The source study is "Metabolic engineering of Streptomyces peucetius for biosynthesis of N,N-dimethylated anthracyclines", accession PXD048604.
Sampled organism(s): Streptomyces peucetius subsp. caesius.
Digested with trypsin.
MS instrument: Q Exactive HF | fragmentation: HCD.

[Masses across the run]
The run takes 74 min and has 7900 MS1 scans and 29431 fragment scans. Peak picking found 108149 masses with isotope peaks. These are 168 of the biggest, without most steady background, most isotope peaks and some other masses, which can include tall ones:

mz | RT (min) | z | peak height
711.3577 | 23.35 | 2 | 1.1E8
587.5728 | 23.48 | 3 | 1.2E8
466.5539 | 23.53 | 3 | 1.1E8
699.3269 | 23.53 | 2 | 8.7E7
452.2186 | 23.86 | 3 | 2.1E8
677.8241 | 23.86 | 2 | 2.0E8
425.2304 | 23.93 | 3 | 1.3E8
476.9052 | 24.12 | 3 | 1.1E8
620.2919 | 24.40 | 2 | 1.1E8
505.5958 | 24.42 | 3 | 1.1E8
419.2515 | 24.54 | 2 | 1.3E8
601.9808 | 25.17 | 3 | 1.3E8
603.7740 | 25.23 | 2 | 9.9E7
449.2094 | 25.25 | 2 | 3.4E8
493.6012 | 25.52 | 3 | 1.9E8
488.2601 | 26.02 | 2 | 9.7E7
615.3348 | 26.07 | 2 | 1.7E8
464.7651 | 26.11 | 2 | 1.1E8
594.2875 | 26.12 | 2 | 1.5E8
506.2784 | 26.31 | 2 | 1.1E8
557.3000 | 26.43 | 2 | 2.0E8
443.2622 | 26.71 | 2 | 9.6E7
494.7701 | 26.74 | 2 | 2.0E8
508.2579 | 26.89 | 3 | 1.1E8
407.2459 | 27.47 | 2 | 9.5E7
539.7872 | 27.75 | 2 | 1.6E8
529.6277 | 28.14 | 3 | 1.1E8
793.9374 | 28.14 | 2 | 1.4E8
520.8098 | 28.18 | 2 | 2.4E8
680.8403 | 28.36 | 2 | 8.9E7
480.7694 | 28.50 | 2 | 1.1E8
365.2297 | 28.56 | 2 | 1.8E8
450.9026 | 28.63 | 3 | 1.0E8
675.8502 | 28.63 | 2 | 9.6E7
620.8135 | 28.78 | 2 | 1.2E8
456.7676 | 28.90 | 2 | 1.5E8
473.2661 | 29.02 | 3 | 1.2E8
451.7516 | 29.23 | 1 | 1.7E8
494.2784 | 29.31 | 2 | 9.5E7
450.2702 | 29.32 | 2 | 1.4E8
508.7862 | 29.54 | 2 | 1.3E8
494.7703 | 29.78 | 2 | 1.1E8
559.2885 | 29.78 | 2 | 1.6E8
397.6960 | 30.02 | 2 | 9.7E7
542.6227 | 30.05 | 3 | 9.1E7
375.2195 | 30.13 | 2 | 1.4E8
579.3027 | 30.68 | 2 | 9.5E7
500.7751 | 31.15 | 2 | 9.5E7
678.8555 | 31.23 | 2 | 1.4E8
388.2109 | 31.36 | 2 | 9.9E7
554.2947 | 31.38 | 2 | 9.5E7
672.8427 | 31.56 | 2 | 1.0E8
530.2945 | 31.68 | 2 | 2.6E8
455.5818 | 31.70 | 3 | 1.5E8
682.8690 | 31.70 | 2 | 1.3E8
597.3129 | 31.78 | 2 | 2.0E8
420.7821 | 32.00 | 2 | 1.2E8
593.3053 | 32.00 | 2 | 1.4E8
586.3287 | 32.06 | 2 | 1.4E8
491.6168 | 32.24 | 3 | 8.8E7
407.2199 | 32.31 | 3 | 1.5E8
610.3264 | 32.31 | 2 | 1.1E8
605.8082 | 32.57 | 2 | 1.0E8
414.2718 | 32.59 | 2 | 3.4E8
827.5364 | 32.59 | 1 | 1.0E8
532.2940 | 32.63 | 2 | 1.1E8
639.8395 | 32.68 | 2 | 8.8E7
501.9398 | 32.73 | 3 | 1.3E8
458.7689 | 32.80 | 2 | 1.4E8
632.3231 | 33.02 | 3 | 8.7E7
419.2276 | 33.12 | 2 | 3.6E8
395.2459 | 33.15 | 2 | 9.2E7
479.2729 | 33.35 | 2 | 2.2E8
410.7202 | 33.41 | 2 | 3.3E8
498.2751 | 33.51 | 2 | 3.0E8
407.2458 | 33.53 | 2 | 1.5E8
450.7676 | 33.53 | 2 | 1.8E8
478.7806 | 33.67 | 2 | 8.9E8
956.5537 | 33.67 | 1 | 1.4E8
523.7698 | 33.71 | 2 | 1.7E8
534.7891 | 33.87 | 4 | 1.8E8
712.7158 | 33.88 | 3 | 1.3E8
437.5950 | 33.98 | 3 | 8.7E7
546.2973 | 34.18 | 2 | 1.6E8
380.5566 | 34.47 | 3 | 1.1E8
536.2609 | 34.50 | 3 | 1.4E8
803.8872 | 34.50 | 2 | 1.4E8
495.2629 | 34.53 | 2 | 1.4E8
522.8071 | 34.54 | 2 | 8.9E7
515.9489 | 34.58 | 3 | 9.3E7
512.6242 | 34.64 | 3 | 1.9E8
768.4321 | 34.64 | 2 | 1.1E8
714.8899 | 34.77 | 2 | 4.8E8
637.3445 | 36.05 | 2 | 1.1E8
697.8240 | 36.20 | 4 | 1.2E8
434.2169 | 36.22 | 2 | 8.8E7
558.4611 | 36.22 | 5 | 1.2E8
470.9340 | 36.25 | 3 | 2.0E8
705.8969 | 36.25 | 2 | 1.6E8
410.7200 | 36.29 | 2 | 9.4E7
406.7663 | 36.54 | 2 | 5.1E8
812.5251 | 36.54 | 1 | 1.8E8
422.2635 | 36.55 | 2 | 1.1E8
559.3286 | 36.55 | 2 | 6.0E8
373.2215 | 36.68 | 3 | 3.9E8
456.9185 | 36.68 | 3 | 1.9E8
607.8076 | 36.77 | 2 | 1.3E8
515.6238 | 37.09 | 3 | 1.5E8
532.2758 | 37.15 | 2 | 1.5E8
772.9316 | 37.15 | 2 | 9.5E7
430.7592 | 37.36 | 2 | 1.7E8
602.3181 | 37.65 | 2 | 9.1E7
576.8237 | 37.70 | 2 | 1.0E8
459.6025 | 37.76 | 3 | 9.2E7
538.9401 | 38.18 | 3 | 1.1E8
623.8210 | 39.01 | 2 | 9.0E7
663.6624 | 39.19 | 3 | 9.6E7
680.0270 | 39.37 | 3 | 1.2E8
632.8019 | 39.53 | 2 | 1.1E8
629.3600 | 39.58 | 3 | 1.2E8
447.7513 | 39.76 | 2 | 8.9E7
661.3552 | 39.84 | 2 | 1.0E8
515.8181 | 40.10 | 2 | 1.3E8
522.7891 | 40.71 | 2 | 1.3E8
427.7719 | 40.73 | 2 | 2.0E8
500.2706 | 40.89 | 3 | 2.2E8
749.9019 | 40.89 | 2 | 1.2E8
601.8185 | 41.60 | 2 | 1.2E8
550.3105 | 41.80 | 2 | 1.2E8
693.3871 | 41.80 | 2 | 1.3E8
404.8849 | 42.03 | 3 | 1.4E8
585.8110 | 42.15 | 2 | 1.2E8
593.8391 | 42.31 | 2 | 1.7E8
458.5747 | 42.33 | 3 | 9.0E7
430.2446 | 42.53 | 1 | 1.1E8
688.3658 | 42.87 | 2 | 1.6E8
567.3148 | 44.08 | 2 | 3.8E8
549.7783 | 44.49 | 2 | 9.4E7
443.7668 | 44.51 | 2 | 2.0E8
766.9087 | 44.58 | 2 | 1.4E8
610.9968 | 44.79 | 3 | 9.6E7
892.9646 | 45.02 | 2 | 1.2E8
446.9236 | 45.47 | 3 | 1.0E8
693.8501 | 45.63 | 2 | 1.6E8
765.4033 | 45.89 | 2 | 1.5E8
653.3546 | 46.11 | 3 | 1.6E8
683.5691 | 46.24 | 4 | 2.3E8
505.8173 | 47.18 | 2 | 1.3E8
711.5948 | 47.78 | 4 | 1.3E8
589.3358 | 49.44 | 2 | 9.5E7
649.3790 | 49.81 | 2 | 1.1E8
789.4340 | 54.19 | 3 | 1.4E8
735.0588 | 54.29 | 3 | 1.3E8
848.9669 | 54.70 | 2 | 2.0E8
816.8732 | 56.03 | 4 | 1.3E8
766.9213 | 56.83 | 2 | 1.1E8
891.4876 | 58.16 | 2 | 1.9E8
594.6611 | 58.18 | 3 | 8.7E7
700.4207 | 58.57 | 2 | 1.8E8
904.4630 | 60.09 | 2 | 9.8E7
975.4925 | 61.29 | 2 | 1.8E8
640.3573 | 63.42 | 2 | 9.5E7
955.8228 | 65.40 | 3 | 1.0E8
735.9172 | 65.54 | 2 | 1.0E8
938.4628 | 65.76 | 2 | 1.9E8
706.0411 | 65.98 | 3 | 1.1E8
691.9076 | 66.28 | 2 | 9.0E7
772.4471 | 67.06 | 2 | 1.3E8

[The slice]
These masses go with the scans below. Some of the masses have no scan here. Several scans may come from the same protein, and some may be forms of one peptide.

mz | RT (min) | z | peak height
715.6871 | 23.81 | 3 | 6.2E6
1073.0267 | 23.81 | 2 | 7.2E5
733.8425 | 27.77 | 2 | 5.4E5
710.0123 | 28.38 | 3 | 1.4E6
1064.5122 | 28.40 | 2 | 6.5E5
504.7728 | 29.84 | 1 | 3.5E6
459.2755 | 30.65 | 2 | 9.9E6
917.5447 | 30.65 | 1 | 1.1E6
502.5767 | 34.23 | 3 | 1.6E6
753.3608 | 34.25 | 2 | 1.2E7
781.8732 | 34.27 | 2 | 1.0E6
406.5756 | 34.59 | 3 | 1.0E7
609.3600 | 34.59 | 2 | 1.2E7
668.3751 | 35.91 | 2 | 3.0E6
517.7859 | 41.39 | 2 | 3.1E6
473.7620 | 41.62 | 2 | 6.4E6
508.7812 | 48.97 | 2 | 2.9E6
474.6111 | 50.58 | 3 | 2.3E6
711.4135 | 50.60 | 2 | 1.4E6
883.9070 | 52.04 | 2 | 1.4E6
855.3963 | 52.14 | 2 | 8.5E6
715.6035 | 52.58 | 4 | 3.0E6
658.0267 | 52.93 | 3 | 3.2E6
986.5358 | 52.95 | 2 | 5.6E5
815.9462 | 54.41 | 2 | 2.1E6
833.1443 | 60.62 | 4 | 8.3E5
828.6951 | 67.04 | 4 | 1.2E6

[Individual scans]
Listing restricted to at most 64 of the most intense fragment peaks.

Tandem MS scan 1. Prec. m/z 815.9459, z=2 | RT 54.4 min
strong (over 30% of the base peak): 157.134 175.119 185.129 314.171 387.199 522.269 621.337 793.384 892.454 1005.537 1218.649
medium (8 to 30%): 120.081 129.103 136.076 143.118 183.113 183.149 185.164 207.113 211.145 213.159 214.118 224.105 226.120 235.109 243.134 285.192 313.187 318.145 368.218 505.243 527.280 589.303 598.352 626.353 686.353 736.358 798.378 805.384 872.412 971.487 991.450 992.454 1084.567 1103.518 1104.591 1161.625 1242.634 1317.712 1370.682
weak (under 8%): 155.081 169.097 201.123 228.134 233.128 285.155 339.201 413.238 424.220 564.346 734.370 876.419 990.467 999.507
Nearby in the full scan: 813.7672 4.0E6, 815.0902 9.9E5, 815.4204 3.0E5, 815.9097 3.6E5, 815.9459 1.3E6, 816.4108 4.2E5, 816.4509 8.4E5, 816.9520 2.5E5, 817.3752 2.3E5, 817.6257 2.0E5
Top hit: ALEVGGVIVGDVPSYR - 99%
Matched peaks: 621.337 [y5], 1218.649 [y12], 185.129 [b2], 1005.537 [y9], 793.384 [y7], 892.454 [y8], 157.134 [a2], 314.171 [b3], 175.119 [y1], 522.269 [y4], 1161.625 [y11], 136.076 [Y immonium], 1317.712 [y13], 527.280 [b6], 626.353 [b7], 214.118 [internal-VGG], 505.243 [y4-NH3], 736.358 [y6], 243.134 [internal-LE], 213.159 [internal-VI], 313.187 [internal-VGGV], 598.352 [a7], 185.164 [internal-VI-CO], 413.238 [b4]

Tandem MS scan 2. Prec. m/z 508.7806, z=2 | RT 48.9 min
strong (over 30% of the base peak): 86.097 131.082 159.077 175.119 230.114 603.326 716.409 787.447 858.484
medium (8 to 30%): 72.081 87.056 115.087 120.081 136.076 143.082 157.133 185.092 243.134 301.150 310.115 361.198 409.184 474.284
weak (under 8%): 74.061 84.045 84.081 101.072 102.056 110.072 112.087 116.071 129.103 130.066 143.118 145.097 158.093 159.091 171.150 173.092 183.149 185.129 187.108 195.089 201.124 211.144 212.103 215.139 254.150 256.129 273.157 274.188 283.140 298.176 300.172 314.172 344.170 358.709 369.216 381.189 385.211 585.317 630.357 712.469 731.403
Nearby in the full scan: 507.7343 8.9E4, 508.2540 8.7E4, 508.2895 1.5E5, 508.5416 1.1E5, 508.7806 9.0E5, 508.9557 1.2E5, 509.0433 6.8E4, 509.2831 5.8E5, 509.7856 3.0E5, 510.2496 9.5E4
Top hit: SAAALELWR - 99%
Matched peaks: 159.077 [b2], 131.082 [a2], 230.114 [b3], 86.097 [L/I immonium], 603.326 [y4], 716.409 [y5], 787.447 [y6], 858.484 [y7], 175.119 [y1], 474.284 [y3], 301.150 [b4], 115.087 [internal-AA-CO], 361.198 [y2], 143.082 [internal-AA], 243.134 [internal-LE], 157.133 [internal-AL-CO], 344.170 [y2-NH3], 283.140 [b4-H2O], 212.103 [b3-H2O], 314.172 [internal-ALE], 159.091 [W immonium], 215.139 [internal-LE-CO], 102.056 [E immonium], 185.129 [internal-AL], 273.157 [a4], 585.317 [y4-H2O], 158.093 [y1-NH3], 358.709 [y5++], 84.045 [E-H2O immonium], 112.087 [R-NH3 immonium], 300.172 [internal-LW], 385.211 [internal-AALE]

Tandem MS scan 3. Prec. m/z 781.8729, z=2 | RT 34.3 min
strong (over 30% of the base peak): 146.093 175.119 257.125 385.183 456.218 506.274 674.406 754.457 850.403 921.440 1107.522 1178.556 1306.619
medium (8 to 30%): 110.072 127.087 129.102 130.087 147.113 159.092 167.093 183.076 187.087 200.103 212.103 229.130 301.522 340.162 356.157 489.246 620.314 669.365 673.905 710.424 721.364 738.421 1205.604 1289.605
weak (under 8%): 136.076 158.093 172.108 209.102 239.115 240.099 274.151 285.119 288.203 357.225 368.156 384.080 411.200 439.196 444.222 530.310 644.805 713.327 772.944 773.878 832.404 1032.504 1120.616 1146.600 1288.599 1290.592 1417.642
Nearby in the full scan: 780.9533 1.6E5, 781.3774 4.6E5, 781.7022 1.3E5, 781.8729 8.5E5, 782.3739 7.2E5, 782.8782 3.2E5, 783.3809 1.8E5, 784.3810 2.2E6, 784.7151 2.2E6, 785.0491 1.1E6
Top hit: [Carbamidomethyl]-AQQAWAETNPYAR - 65%
Matched peaks: 1107.522 [y9], 257.125 [b2], 921.440 [y8], 1178.556 [y10], 1306.619 [y11], 385.183 [b3], 175.119 [y1], 456.218 [b4], 506.274 [y4], 850.403 [y7], 721.364 [y6], 212.103 [internal-NP], 159.092 [W immonium], 229.130 [a2], 620.314 [y5], 1289.605 [y11-NH3], 200.103 [internal-QA], 489.246 [y4-NH3], 136.076 [Y immonium], 713.327 [b6], 1288.599 [y11-H2O], 439.196 [b4-NH3], 832.404 [y7-H2O], 368.156 [b3-NH3], 240.099 [b2-NH3], 158.093 [y1-NH3], 239.115 [b2-H2O], 1417.642 [y12-NH3], 172.108 [internal-QA-CO], 644.805 [y11-H2O++]

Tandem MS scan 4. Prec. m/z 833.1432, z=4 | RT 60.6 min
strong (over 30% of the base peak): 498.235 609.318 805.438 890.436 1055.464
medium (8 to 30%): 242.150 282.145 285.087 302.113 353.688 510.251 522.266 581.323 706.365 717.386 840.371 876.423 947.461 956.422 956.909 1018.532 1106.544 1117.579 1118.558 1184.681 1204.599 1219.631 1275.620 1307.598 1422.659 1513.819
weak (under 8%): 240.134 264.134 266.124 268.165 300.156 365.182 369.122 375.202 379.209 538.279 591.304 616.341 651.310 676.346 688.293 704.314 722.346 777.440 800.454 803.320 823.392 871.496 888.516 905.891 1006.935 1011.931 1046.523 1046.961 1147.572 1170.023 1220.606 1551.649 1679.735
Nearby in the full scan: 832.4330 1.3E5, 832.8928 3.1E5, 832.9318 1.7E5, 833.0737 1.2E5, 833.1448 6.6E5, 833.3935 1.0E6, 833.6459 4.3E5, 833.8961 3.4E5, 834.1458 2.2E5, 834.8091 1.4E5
Top hit: AHGLMVPVWDLPTTMGAEDC[Carbamidomethyl]EKPAAEFAER via the M+1 peak - 99%
Matched peaks: 609.318 [b6], 890.436 [y8], 1055.464 [y19++], 498.235 [internal-PVWD], 805.438 [b8], 1106.544 [b10], 840.371 [y15++], 510.251 [b5], 302.113 [internal-WD], 1018.532 [y9], 956.422 [y17++], 1219.631 [b11], 581.323 [a6], 1307.598 [y11], 522.266 [y4], 282.145 [internal-PTT-H2O], 353.688 [b7++], 706.365 [b7], 905.891 [y16++], 1006.935 [y18++], 379.209 [b4], 722.346 [y6], 1679.735 [y15], 591.304 [b6-H2O], 651.310 [y5], 240.134 [internal-PAA], 266.124 [b3], 300.156 [internal-PTT], 1147.572 [y10], 375.202 [y3], 777.440 [a8], 1046.961 [y19-NH3++]

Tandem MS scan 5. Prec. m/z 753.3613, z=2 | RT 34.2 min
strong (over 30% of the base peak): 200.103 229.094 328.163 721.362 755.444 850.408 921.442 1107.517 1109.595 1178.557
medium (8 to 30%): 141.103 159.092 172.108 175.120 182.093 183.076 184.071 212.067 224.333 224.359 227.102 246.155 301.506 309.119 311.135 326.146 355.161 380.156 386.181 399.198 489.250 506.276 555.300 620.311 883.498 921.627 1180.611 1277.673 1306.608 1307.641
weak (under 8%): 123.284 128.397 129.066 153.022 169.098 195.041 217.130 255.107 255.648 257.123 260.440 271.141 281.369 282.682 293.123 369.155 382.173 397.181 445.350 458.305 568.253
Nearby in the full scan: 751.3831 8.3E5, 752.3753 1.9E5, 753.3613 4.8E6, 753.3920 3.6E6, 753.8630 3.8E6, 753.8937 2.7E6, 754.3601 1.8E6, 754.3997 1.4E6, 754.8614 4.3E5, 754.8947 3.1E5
Top hit: AQQAWAETNPYAR - 99%
Matched peaks: 1107.517 [y9], 921.442 [y8], 200.103 [b2], 850.408 [y7], 1178.557 [y10], 721.362 [y6], 328.163 [b3], 183.076 [b2-NH3], 506.276 [y4], 399.198 [b4], 1306.608 [y11], 175.120 [y1], 159.092 [W immonium], 311.135 [b3-NH3], 620.311 [y5], 172.108 [a2], 489.250 [y4-NH3], 182.093 [b2-H2O], 246.155 [y2], 386.181 [internal-QAW], 382.173 [b4-NH3], 257.123 [internal-QQ], 568.253 [b5-NH3]
Looks chimeric with: NNPAPEQPAELVAR/2 at m/z 753.39, with 229.094 [b2], 326.146 [b3], 397.181 [b4], 458.305 [y4], 755.444 [y7], 883.498 [y8], 1109.595 [y10]

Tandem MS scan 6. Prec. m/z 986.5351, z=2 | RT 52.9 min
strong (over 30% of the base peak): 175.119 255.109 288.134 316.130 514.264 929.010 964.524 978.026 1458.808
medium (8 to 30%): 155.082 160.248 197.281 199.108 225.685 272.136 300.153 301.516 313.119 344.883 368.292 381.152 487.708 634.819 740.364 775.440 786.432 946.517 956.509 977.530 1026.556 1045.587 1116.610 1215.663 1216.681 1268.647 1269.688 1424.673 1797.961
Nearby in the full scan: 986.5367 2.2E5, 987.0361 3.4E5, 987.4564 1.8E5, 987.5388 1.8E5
Top hit: DRLEGSVVAVGNAPTALFR - 99%
Matched peaks: 929.010 [y18++], 175.119 [y1], 978.026 [precursor-NH3++], 1458.808 [y15], 255.109 [b2-NH3], 514.264 [b4], 946.517 [y9], 1026.556 [b10], 272.136 [b2], 977.530 [precursor-H2O++], 1116.610 [y11], 1268.647 [b13], 1215.663 [y12], 1045.587 [y10], 1797.961 [b18], 740.364 [b7-NH3], 300.153 [internal-LEG], 775.440 [y7], 199.108 [internal-PT]

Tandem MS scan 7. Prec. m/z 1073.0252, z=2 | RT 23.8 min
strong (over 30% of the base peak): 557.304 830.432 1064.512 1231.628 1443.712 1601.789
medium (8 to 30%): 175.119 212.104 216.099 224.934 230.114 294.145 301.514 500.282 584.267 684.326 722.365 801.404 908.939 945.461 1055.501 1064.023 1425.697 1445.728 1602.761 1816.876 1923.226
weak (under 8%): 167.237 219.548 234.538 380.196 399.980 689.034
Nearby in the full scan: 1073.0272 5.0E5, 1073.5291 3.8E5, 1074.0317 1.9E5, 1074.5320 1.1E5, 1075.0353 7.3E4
Top hit: QTVSQGTPDGTKDSSVGPVER - 99%
Matched peaks: 1443.712 [y14], 1064.512 [precursor-NH3++], 1231.628 [y12], 830.432 [y8], 1601.789 [y16], 557.304 [y5], 1064.023 [precursor-H2O++], 212.104 [b2-H2O], 945.461 [y9], 230.114 [b2], 722.365 [y14++], 908.939 [y18++], 684.326 [b7-H2O], 500.282 [y4], 801.404 [y16++], 1816.876 [y18], 584.267 [b6-NH3], 216.099 [internal-SQ], 175.119 [y1], 1425.697 [y14-H2O]

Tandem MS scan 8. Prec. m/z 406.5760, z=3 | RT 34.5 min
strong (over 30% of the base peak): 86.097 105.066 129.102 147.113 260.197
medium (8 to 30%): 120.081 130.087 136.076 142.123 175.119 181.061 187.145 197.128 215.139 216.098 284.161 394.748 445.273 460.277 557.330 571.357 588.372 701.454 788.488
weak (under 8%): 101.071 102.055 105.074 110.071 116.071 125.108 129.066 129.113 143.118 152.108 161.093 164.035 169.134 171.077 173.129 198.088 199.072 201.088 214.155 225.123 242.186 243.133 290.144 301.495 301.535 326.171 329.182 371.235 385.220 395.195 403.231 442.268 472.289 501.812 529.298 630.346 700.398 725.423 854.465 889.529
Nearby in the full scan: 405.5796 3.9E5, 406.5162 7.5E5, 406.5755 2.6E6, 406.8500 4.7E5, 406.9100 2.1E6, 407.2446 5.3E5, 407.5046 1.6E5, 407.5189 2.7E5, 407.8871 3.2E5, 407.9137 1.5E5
Top hit: SQLTSLKAELK - 99%
Matched peaks: 86.097 [L/I immonium], 129.102 [y1-H2O], 147.113 [y1], 260.197 [y2], 216.098 [b2], 130.087 [y1-NH3], 445.273 [y8++], 460.277 [y4], 788.488 [y7], 215.139 [internal-LT], 588.372 [y5], 197.128 [internal-LT-H2O], 187.145 [internal-LT-CO], 394.748 [y7++], 557.330 [y10-NH3++], 701.454 [y6], 889.529 [y8], 199.072 [b2-NH3], 442.268 [y4-H2O], 201.088 [internal-AE], 501.812 [y9++], 242.186 [y2-H2O], 225.123 [internal-EL-H2O], 101.071 [Q immonium], 198.088 [b2-H2O], 630.346 [b6], 329.182 [b3], 243.133 [internal-EL], 102.055 [E immonium]

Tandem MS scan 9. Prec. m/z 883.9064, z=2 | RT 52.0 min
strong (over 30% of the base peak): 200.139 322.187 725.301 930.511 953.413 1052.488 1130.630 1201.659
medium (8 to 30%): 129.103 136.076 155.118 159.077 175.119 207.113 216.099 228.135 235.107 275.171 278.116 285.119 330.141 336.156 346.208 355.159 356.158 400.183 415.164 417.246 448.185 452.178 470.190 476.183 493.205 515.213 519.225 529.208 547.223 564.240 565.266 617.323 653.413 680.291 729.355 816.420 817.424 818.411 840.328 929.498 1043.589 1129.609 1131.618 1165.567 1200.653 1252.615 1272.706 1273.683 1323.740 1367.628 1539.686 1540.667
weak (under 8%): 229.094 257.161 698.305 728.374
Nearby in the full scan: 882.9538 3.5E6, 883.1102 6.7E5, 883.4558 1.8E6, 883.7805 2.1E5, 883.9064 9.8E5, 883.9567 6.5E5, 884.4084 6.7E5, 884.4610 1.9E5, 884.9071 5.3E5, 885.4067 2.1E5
Top hit: [Carbamidomethyl]-GLGDDSLVLDC[Carbamidomethyl]GADFR - 65%
Matched peaks: 200.139 [a2], 322.187 [y2], 953.413 [y8], 1052.488 [y9], 725.301 [y6], 840.328 [y7], 228.135 [b2], 1539.686 [y14], 175.119 [y1], 1252.615 [y11], 400.183 [b4], 1165.567 [y10], 515.213 [b5], 565.266 [y5], 1367.628 [y12], 257.161 [a3]

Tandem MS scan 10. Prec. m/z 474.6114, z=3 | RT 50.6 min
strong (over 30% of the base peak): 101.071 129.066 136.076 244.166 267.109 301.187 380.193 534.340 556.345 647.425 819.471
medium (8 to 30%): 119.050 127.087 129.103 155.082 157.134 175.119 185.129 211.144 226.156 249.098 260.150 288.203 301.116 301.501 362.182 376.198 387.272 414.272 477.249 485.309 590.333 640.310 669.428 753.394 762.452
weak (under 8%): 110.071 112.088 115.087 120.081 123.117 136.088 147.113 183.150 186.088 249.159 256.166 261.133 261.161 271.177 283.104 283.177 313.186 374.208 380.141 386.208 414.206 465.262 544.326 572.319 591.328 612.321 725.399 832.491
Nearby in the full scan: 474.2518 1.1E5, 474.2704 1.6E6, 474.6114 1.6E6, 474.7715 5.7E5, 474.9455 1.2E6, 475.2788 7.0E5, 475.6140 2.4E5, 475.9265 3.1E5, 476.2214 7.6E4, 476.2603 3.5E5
Top hit: EHIPLYIAAIGPK - 99%
Matched peaks: 136.076 [Y immonium], 556.345 [y6], 380.193 [b3], 301.187 [y3], 267.109 [b2], 244.166 [y2], 669.428 [y7], 485.309 [y5], 414.272 [y4], 590.333 [b5], 753.394 [b6], 249.098 [b2-H2O], 362.182 [b3-H2O], 157.134 [internal-IA-CO], 129.103 [y1-H2O], 127.087 [internal-GP-CO], 226.156 [y2-H2O], 477.249 [b4], 155.082 [internal-GP], 211.144 [internal-IP], 185.129 [internal-IA], 832.491 [y8], 147.113 [y1], 183.150 [internal-IP-CO], 572.319 [b5-H2O], 283.177 [y3-H2O], 256.166 [internal-IAA], 725.399 [a6], 110.071 [H immonium], 374.208 [internal-PLY], 313.186 [internal-AAIG]

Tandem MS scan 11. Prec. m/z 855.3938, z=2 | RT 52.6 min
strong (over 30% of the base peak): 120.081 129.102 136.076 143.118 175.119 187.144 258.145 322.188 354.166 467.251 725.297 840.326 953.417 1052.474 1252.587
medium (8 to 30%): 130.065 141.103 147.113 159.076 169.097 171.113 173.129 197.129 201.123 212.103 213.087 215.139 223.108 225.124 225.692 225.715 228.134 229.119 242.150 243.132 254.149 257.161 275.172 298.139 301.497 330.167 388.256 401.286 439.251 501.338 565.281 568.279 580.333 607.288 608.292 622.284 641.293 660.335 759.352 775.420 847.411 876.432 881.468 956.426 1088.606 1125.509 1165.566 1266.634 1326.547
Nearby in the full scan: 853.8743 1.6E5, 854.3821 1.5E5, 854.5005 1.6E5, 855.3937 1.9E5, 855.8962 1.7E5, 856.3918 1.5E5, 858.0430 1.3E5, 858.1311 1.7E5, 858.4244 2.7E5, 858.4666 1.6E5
Top hit: GLGDDSLVLDC[Carbamidomethyl]GADFR - 99%
Matched peaks: 322.188 [y2], 953.417 [y8], 175.119 [y1], 1052.474 [y9], 725.297 [y6], 840.326 [y7], 143.118 [a2], 1252.587 [y11], 120.081 [F immonium], 171.113 [b2], 228.134 [b3], 1165.566 [y10], 565.281 [y5]

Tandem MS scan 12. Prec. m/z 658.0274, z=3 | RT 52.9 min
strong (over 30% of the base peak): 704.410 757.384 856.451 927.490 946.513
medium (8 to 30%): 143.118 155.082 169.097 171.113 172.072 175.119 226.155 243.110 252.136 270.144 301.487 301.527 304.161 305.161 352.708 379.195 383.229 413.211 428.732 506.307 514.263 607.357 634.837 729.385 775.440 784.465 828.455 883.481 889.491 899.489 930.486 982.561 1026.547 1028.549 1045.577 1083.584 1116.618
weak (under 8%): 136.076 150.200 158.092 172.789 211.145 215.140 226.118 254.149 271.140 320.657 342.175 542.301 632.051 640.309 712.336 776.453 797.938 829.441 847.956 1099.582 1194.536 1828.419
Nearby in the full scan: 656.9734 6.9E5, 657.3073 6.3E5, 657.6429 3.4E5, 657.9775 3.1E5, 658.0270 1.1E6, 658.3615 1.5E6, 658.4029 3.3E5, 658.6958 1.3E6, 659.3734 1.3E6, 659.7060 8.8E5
Same neutral mass as scan 6, at another charge and at about the same time. The peaks in common include scan 6's b4, b10, y1, y7, y9, y10 and y11.
Top hit: DRLEGSVVAVGNAPTALFR - 99%
Matched peaks: 704.410 [y6], 757.384 [b7], 927.490 [b9], 946.513 [y9], 856.451 [b8], 175.119 [y1], 889.491 [y8], 729.385 [a7], 775.440 [y7], 1045.577 [y10], 899.489 [b18++], 506.307 [y4], 171.113 [internal-VA], 352.708 [y6++], 143.118 [internal-VA-CO], 828.455 [a8], 243.110 [internal-GNA], 270.144 [internal-APT], 1026.547 [b10], 514.263 [b4], 1116.618 [y11], 1083.584 [b11], 607.357 [y5], 252.136 [internal-APT-H2O], 305.161 [y2-NH3], 1028.549 [y10-NH3], 383.229 [internal-PTAL], 379.195 [b7++], 634.837 [b13++], 169.097 [internal-AP], 428.732 [b8++], 172.072 [internal-GN], 542.301 [b11++], 158.092 [y1-NH3], 640.309 [b6-H2O], 1099.582 [y11-NH3], 271.140 [internal-VGN], 320.657 [b6-H2O++], 342.175 [internal-AVGN]

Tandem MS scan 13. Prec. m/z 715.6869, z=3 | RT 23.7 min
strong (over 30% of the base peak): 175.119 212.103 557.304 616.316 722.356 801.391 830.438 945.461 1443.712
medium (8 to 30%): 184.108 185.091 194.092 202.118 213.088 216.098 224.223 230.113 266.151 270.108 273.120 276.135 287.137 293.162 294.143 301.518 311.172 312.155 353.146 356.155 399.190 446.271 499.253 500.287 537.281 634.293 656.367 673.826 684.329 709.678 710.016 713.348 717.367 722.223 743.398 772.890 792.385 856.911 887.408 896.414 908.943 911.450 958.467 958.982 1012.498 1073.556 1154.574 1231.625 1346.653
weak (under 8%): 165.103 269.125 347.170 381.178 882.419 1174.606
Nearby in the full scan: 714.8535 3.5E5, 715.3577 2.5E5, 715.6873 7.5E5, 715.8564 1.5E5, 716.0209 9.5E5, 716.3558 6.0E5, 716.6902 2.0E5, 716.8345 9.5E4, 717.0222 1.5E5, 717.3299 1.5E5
The same neutral mass as scan 7, at another charge and at about the same time. The peaks in common include scan 7's y5, y8, y9, y12, y14, y14++, y16++ and y18++.
Top hit: QTVSQGTPDGTKDSSVGPVER - 99%
Matched peaks: 722.356 [y14++], 557.304 [y5], 945.461 [y9], 830.438 [y8], 801.391 [y16++], 1443.712 [y14], 212.103 [b2-H2O], 616.316 [y12++], 175.119 [y1], 216.098 [internal-SQ], 908.943 [y18++], 230.113 [b2], 1073.556 [y10], 500.287 [y4], 710.016 [precursor-NH3+++], 656.367 [y6], 743.398 [y7], 856.911 [y17-NH3++], 213.088 [b2-NH3], 1231.625 [y12], 311.172 [b3-H2O], 399.190 [b4-NH3], 713.348 [y14-H2O++], 792.385 [y16-H2O++], 684.329 [b7-H2O], 958.467 [y19++], 709.678 [precursor-H2O+++], 896.414 [b9-H2O], 202.118 [y3++], 499.253 [internal-PDGTK], 1346.653 [y13], 270.108 [internal-PDG], 312.155 [b3-NH3], 537.281 [y10++], 287.137 [y2-NH3], 273.120 [internal-SQG], 673.826 [y13++], 1174.606 [y11]

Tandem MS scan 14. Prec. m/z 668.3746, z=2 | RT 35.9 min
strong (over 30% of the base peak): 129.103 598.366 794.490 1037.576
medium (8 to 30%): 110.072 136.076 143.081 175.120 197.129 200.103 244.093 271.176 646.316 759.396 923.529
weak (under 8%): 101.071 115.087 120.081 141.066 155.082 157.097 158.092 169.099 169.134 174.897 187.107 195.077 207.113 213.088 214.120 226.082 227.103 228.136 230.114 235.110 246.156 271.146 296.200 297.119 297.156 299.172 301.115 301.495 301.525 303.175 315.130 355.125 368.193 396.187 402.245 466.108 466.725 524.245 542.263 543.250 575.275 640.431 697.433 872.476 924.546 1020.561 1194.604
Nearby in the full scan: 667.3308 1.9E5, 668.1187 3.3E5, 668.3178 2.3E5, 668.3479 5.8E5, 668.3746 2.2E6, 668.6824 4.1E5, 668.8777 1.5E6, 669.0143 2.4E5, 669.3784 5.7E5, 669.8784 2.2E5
Top hit: AAGVNEPVPVVGAR - 99%
Matched peaks: 794.490 [y8], 1037.576 [y10], 598.366 [y6], 129.103 [internal-GV-CO], 200.103 [b3], 271.176 [a4], 923.529 [y9], 175.120 [y1], 244.093 [internal-NE], 143.081 [b2], 197.129 [internal-PV], 396.187 [b5-NH3], 169.134 [internal-PV-CO], 542.263 [b6], 402.245 [y4], 157.097 [internal-GV], 228.136 [internal-AGV], 115.087 [a2], 303.175 [y3], 299.172 [b4], 214.120 [internal-VN], 1020.561 [y10-NH3], 227.103 [internal-EP], 524.245 [b6-H2O], 697.433 [y7], 246.156 [y2], 226.082 [internal-NE-H2O], 158.092 [y1-NH3]

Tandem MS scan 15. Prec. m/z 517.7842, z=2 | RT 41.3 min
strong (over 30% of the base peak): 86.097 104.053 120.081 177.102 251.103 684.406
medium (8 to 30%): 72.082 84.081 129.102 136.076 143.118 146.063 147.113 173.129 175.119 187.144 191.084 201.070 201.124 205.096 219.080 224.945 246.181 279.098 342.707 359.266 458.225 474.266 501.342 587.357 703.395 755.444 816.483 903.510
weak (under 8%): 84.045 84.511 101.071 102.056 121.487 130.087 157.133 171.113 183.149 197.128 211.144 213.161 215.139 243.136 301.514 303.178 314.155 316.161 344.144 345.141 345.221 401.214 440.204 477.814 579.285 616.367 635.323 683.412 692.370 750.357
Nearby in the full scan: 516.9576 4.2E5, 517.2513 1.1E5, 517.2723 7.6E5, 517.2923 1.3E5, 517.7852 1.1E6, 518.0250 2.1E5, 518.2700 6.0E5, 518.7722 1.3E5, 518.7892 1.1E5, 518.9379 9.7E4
Top hit: MSLSDAALVK - 99%
Matched peaks: 86.097 [L/I immonium], 104.053 [M immonium], 129.102 [y1-H2O], 191.084 [a2], 703.395 [y7], 72.082 [V immonium], 84.081 [K-NH3 immonium], 219.080 [b2], 147.113 [y1], 201.070 [b2-H2O], 816.483 [y8], 903.510 [y9], 359.266 [y3], 246.181 [y2], 501.342 [y5], 130.087 [y1-NH3], 345.141 [internal-SDAA], 314.155 [b3-H2O], 616.367 [y6]

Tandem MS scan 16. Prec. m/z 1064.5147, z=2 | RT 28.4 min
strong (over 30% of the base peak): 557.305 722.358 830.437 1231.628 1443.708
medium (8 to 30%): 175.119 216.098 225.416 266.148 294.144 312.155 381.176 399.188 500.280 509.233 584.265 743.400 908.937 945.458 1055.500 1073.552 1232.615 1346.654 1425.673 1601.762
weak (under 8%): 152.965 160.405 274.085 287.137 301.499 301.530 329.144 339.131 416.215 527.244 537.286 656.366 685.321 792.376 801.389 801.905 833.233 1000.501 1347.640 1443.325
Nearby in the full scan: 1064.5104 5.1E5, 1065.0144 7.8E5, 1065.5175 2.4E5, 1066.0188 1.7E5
Compared with scan 7, this peptide measures about 17.02 Da lighter. Recurring here: scan 7's y8, y9, y12, y14, y14++, y16, y16++ and y18++.
Top hit: [Gln->pyro-Glu]-QTVSQGTPDGTKDSSVGPVER - 99%
Matched peaks: 1443.708 [y14], 1231.628 [y12], 830.437 [y8], 557.305 [y5], 722.358 [y14++], 584.265 [b6], 216.098 [internal-SQ], 1601.762 [y16], 294.144 [b3-H2O], 175.119 [y1], 945.458 [y9], 312.155 [b3], 399.188 [b4], 1055.500 [precursor-H2O++], 1073.552 [y10], 381.176 [b4-H2O], 500.280 [y4], 1425.673 [y14-H2O], 743.400 [y7], 908.937 [y18++], 1346.654 [y13], 509.233 [b5-H2O], 416.215 [internal-TVSQ], 792.376 [y16-H2O++], 801.389 [y16++], 685.321 [b7], 527.244 [b5], 656.366 [y6], 287.137 [y2-NH3], 537.286 [y10++]

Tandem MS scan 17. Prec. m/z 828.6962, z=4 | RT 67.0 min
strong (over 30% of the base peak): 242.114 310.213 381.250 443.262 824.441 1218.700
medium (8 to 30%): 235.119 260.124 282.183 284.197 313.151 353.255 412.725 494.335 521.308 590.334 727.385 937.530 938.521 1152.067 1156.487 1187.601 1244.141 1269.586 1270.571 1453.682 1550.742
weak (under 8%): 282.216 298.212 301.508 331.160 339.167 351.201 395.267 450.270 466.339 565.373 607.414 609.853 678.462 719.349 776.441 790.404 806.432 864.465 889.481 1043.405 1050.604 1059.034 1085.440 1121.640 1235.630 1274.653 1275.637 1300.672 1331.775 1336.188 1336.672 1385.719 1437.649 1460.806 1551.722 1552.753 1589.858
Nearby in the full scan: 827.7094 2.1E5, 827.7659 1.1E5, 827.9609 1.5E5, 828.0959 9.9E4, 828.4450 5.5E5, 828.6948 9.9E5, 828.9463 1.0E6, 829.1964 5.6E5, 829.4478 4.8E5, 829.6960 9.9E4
Top hit: TASAPLVAILAADNEFHEELPALLPHFPQAK via the M+1 peak - 99%
Matched peaks: 824.441 [y7], 443.262 [y4], 242.114 [b3-H2O], 381.250 [internal-APLV], 1218.700 [y11], 310.213 [internal-PLV], 313.151 [b4-H2O], 590.334 [y5], 260.124 [b3], 412.725 [y7++], 937.530 [y8], 1244.141 [b24++], 1187.601 [b23++], 235.119 [internal-PH], 284.197 [internal-LVA], 727.385 [y6], 1152.067 [y20++], 607.414 [internal-PLVAIL], 298.212 [internal-AIL], 1336.188 [y24++], 1589.858 [y14], 1460.806 [y13], 1300.672 [y23++], 331.160 [b4], 1331.775 [y12], 1059.034 [y18++], 1050.604 [y9], 1235.630 [b24-NH3++], 1121.640 [y10], 609.853 [y11++], 1385.719 [y25++]

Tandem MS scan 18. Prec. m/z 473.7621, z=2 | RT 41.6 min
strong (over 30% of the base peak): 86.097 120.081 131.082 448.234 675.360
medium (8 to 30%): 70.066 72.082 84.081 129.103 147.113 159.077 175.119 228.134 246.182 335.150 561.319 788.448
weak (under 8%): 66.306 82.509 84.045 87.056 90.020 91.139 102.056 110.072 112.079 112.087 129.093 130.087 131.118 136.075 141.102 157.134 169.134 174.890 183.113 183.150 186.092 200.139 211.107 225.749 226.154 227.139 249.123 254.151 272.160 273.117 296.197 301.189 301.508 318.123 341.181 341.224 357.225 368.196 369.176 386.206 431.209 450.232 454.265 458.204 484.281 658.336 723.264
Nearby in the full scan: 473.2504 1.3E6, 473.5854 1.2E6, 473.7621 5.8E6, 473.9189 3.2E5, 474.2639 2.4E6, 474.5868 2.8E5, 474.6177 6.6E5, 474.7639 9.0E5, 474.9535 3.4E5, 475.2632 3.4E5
Top hit: SALNILC[Carbamidomethyl]R - 90%; alternatively SALNLLC[Carbamidomethyl]R - 5%
Mass alone cannot separate the I and L versions.
Matched peaks, assuming the first: 86.097 [L/I immonium], 675.360 [y5], 131.082 [a2], 448.234 [y3], 159.077 [b2], 561.319 [y4], 228.134 [internal-LN], 175.119 [y1], 335.150 [y2], 788.448 [y6], 658.336 [y5-NH3], 87.056 [N immonium], 200.139 [internal-LN-CO], 272.160 [b3], 318.123 [y2-NH3], 386.206 [b4], 431.209 [y3-NH3], 368.196 [b4-H2O], 369.176 [b4-NH3], 112.087 [R-NH3 immonium], 254.151 [b3-H2O]

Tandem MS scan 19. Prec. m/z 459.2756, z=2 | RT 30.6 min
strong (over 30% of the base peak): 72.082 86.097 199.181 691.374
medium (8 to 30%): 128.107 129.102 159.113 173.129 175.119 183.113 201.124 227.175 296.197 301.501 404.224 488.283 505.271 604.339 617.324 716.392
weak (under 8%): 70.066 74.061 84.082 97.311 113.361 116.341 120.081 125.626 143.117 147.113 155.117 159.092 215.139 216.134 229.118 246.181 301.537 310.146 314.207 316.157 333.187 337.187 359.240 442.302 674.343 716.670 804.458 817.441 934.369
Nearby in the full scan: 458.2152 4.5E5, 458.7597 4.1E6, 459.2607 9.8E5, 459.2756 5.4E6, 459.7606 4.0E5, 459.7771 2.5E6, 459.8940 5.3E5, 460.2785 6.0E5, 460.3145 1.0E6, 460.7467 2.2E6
Top hit: LLSVTAGTR - 99%
Matched peaks: 86.097 [L/I immonium], 199.181 [a2], 72.082 [V immonium], 691.374 [y7], 505.271 [y5], 227.175 [b2], 175.119 [y1], 296.197 [b3-H2O], 404.224 [y4], 604.339 [y6], 674.343 [y7-NH3], 74.061 [T immonium], 333.187 [y3], 314.207 [b3], 337.187 [y7-H2O++], 316.157 [y3-NH3], 804.458 [y8]
Looks chimeric with: VTVEEAIR/2 at m/z 458.76, with 201.124 [b2], 359.240 [y3], 488.283 [y4], 617.324 [y5], 716.392 [y6], 817.441 [y7]

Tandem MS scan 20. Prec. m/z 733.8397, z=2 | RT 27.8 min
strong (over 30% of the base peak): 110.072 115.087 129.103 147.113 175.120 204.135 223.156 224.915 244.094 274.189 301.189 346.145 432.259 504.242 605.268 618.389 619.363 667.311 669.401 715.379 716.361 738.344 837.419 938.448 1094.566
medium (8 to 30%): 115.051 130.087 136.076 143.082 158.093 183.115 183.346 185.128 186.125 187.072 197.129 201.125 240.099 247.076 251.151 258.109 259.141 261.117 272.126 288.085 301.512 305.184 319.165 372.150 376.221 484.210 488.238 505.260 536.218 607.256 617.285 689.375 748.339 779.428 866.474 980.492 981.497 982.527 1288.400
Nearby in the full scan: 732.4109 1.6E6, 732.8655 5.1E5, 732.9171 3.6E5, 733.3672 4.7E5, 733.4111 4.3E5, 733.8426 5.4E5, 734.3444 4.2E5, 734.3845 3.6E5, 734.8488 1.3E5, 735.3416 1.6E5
Top hit: AADDGVTVAYGQN[Deamidated]GK - 99%
Matched peaks: 204.135 [y2], 129.103 [y1-H2O], 504.242 [y5], 147.113 [y1], 667.311 [y6], 738.344 [y7], 1094.566 [y11], 115.087 [a2], 837.419 [y8], 319.165 [y3], 143.082 [b2], 258.109 [b3], 186.125 [y2-H2O], 288.085 [internal-DDG], 136.076 [Y immonium], 272.126 [internal-DGV], 240.099 [b3-H2O], 130.087 [y1-NH3]

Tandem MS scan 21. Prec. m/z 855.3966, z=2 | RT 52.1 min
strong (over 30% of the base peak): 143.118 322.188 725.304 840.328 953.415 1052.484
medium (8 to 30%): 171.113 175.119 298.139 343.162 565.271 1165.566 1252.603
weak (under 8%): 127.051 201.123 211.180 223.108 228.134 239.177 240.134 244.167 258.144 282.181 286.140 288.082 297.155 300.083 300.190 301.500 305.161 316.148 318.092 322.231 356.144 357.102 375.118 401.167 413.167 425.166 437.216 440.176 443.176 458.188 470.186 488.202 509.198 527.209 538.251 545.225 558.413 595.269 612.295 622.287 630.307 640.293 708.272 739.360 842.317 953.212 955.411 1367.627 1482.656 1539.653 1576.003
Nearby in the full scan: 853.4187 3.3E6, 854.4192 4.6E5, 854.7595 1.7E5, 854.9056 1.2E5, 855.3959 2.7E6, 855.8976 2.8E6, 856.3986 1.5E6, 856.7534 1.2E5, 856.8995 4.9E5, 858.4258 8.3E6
The same precursor as scan 11. Recurring here: scan 11's y2, y5, y6, y7, y8, y9, y10 and y11.
Top hit: GLGDDSLVLDC[Carbamidomethyl]GADFR - 99%
Matched peaks: 322.188 [y2], 953.415 [y8], 1052.484 [y9], 840.328 [y7], 725.304 [y6], 143.118 [a2], 1165.566 [y10], 171.113 [b2], 1252.603 [y11], 175.119 [y1], 343.162 [b4], 298.139 [internal-DSL-H2O], 565.271 [y5], 1367.627 [y12], 640.293 [b7-H2O], 527.209 [b6-H2O], 288.082 [internal-GDD], 440.176 [b5-H2O], 708.272 [y6-NH3], 437.216 [y3], 401.167 [internal-LGDD], 375.118 [internal-GDDS], 458.188 [b5], 286.140 [internal-LGD], 305.161 [y2-NH3], 545.225 [b6], 316.148 [internal-DSL], 228.134 [b3], 1482.656 [y13], 739.360 [b8-H2O], 300.083 [internal-DDS-H2O], 318.092 [internal-DDS], 201.123 [internal-SL], 300.190 [internal-SLV], 282.181 [internal-SLV-H2O]

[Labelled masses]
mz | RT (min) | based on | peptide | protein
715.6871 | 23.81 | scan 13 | QTVSQGTPDGTKDSSVGPVER | -
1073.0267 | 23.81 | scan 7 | QTVSQGTPDGTKDSSVGPVER | -
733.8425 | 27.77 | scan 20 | AADDGVTVAYGQN[Deamidated]GK | -
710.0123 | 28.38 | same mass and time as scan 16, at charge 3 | [Gln->pyro-Glu]-QTVSQGTPDGTKDSSVGPVER | -
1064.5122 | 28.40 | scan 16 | [Gln->pyro-Glu]-QTVSQGTPDGTKDSSVGPVER | -
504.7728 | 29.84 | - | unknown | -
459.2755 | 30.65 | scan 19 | LLSVTAGTR | nadC
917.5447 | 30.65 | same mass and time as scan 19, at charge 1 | LLSVTAGTR | nadC
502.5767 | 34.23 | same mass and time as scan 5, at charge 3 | AQQAWAETNPYAR | -
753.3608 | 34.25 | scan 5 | AQQAWAETNPYAR | -
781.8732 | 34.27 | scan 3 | [Carbamidomethyl]-AQQAWAETNPYAR (uncertain) | -
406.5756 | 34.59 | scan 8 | SQLTSLKAELK | -
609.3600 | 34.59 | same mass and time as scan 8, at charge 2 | SQLTSLKAELK | -
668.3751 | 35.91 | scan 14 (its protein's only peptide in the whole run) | AAGVNEPVPVVGAR | SEC-C domain-containing protein (A0ABY6I8B1) (rests on one peptide)
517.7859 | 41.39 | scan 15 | MSLSDAALVK | nadC
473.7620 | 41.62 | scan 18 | SALNILC[Carbamidomethyl]R | nadC
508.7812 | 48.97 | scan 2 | SAAALELWR | Precorrin-8X methylmutase (A0ABY6IKN1)
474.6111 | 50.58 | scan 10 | EHIPLYIAAIGPK | -
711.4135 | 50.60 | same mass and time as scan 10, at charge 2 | EHIPLYIAAIGPK | -
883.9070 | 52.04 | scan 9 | [Carbamidomethyl]-GLGDDSLVLDC[Carbamidomethyl]GADFR (uncertain) | -
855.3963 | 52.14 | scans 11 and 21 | GLGDDSLVLDC[Carbamidomethyl]GADFR | -
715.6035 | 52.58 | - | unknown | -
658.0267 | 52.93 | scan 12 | DRLEGSVVAVGNAPTALFR | Precorrin-8X methylmutase (A0ABY6IKN1)
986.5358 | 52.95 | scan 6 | DRLEGSVVAVGNAPTALFR | Precorrin-8X methylmutase (A0ABY6IKN1)
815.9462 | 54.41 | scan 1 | ALEVGGVIVGDVPSYR | -
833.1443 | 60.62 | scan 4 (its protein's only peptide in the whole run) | AHGLMVPVWDLPTTMGAEDC[Carbamidomethyl]EKPAAEFAER via the M+1 peak | SEC-C domain-containing protein (A0ABY6I8B1) (rests on one peptide)
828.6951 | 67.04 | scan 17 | TASAPLVAILAADNEFHEELPALLPHFPQAK via the M+1 peak | -

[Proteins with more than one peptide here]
- Scans 2, 6 and 12: 2 peptides of Precorrin-8X methylmutase (OGH68_10420, A0ABY6IKN1). These scans cover residues 115-142 of its 208 residues.
- Scans 4 and 14: 2 peptides of SEC-C domain-containing protein (OGH68_18215, A0ABY6I8B1). These scans cover residues 21-34 and 271-300 of its 330 residues.
- Scans 15, 18 and 19: 3 peptides of nicotinate-nucleotide diphosphorylase (carboxylating) (nadC, A0ABY6ID01). These scans cover residues 137-145, 153-160 and 210-219 of its 334 residues.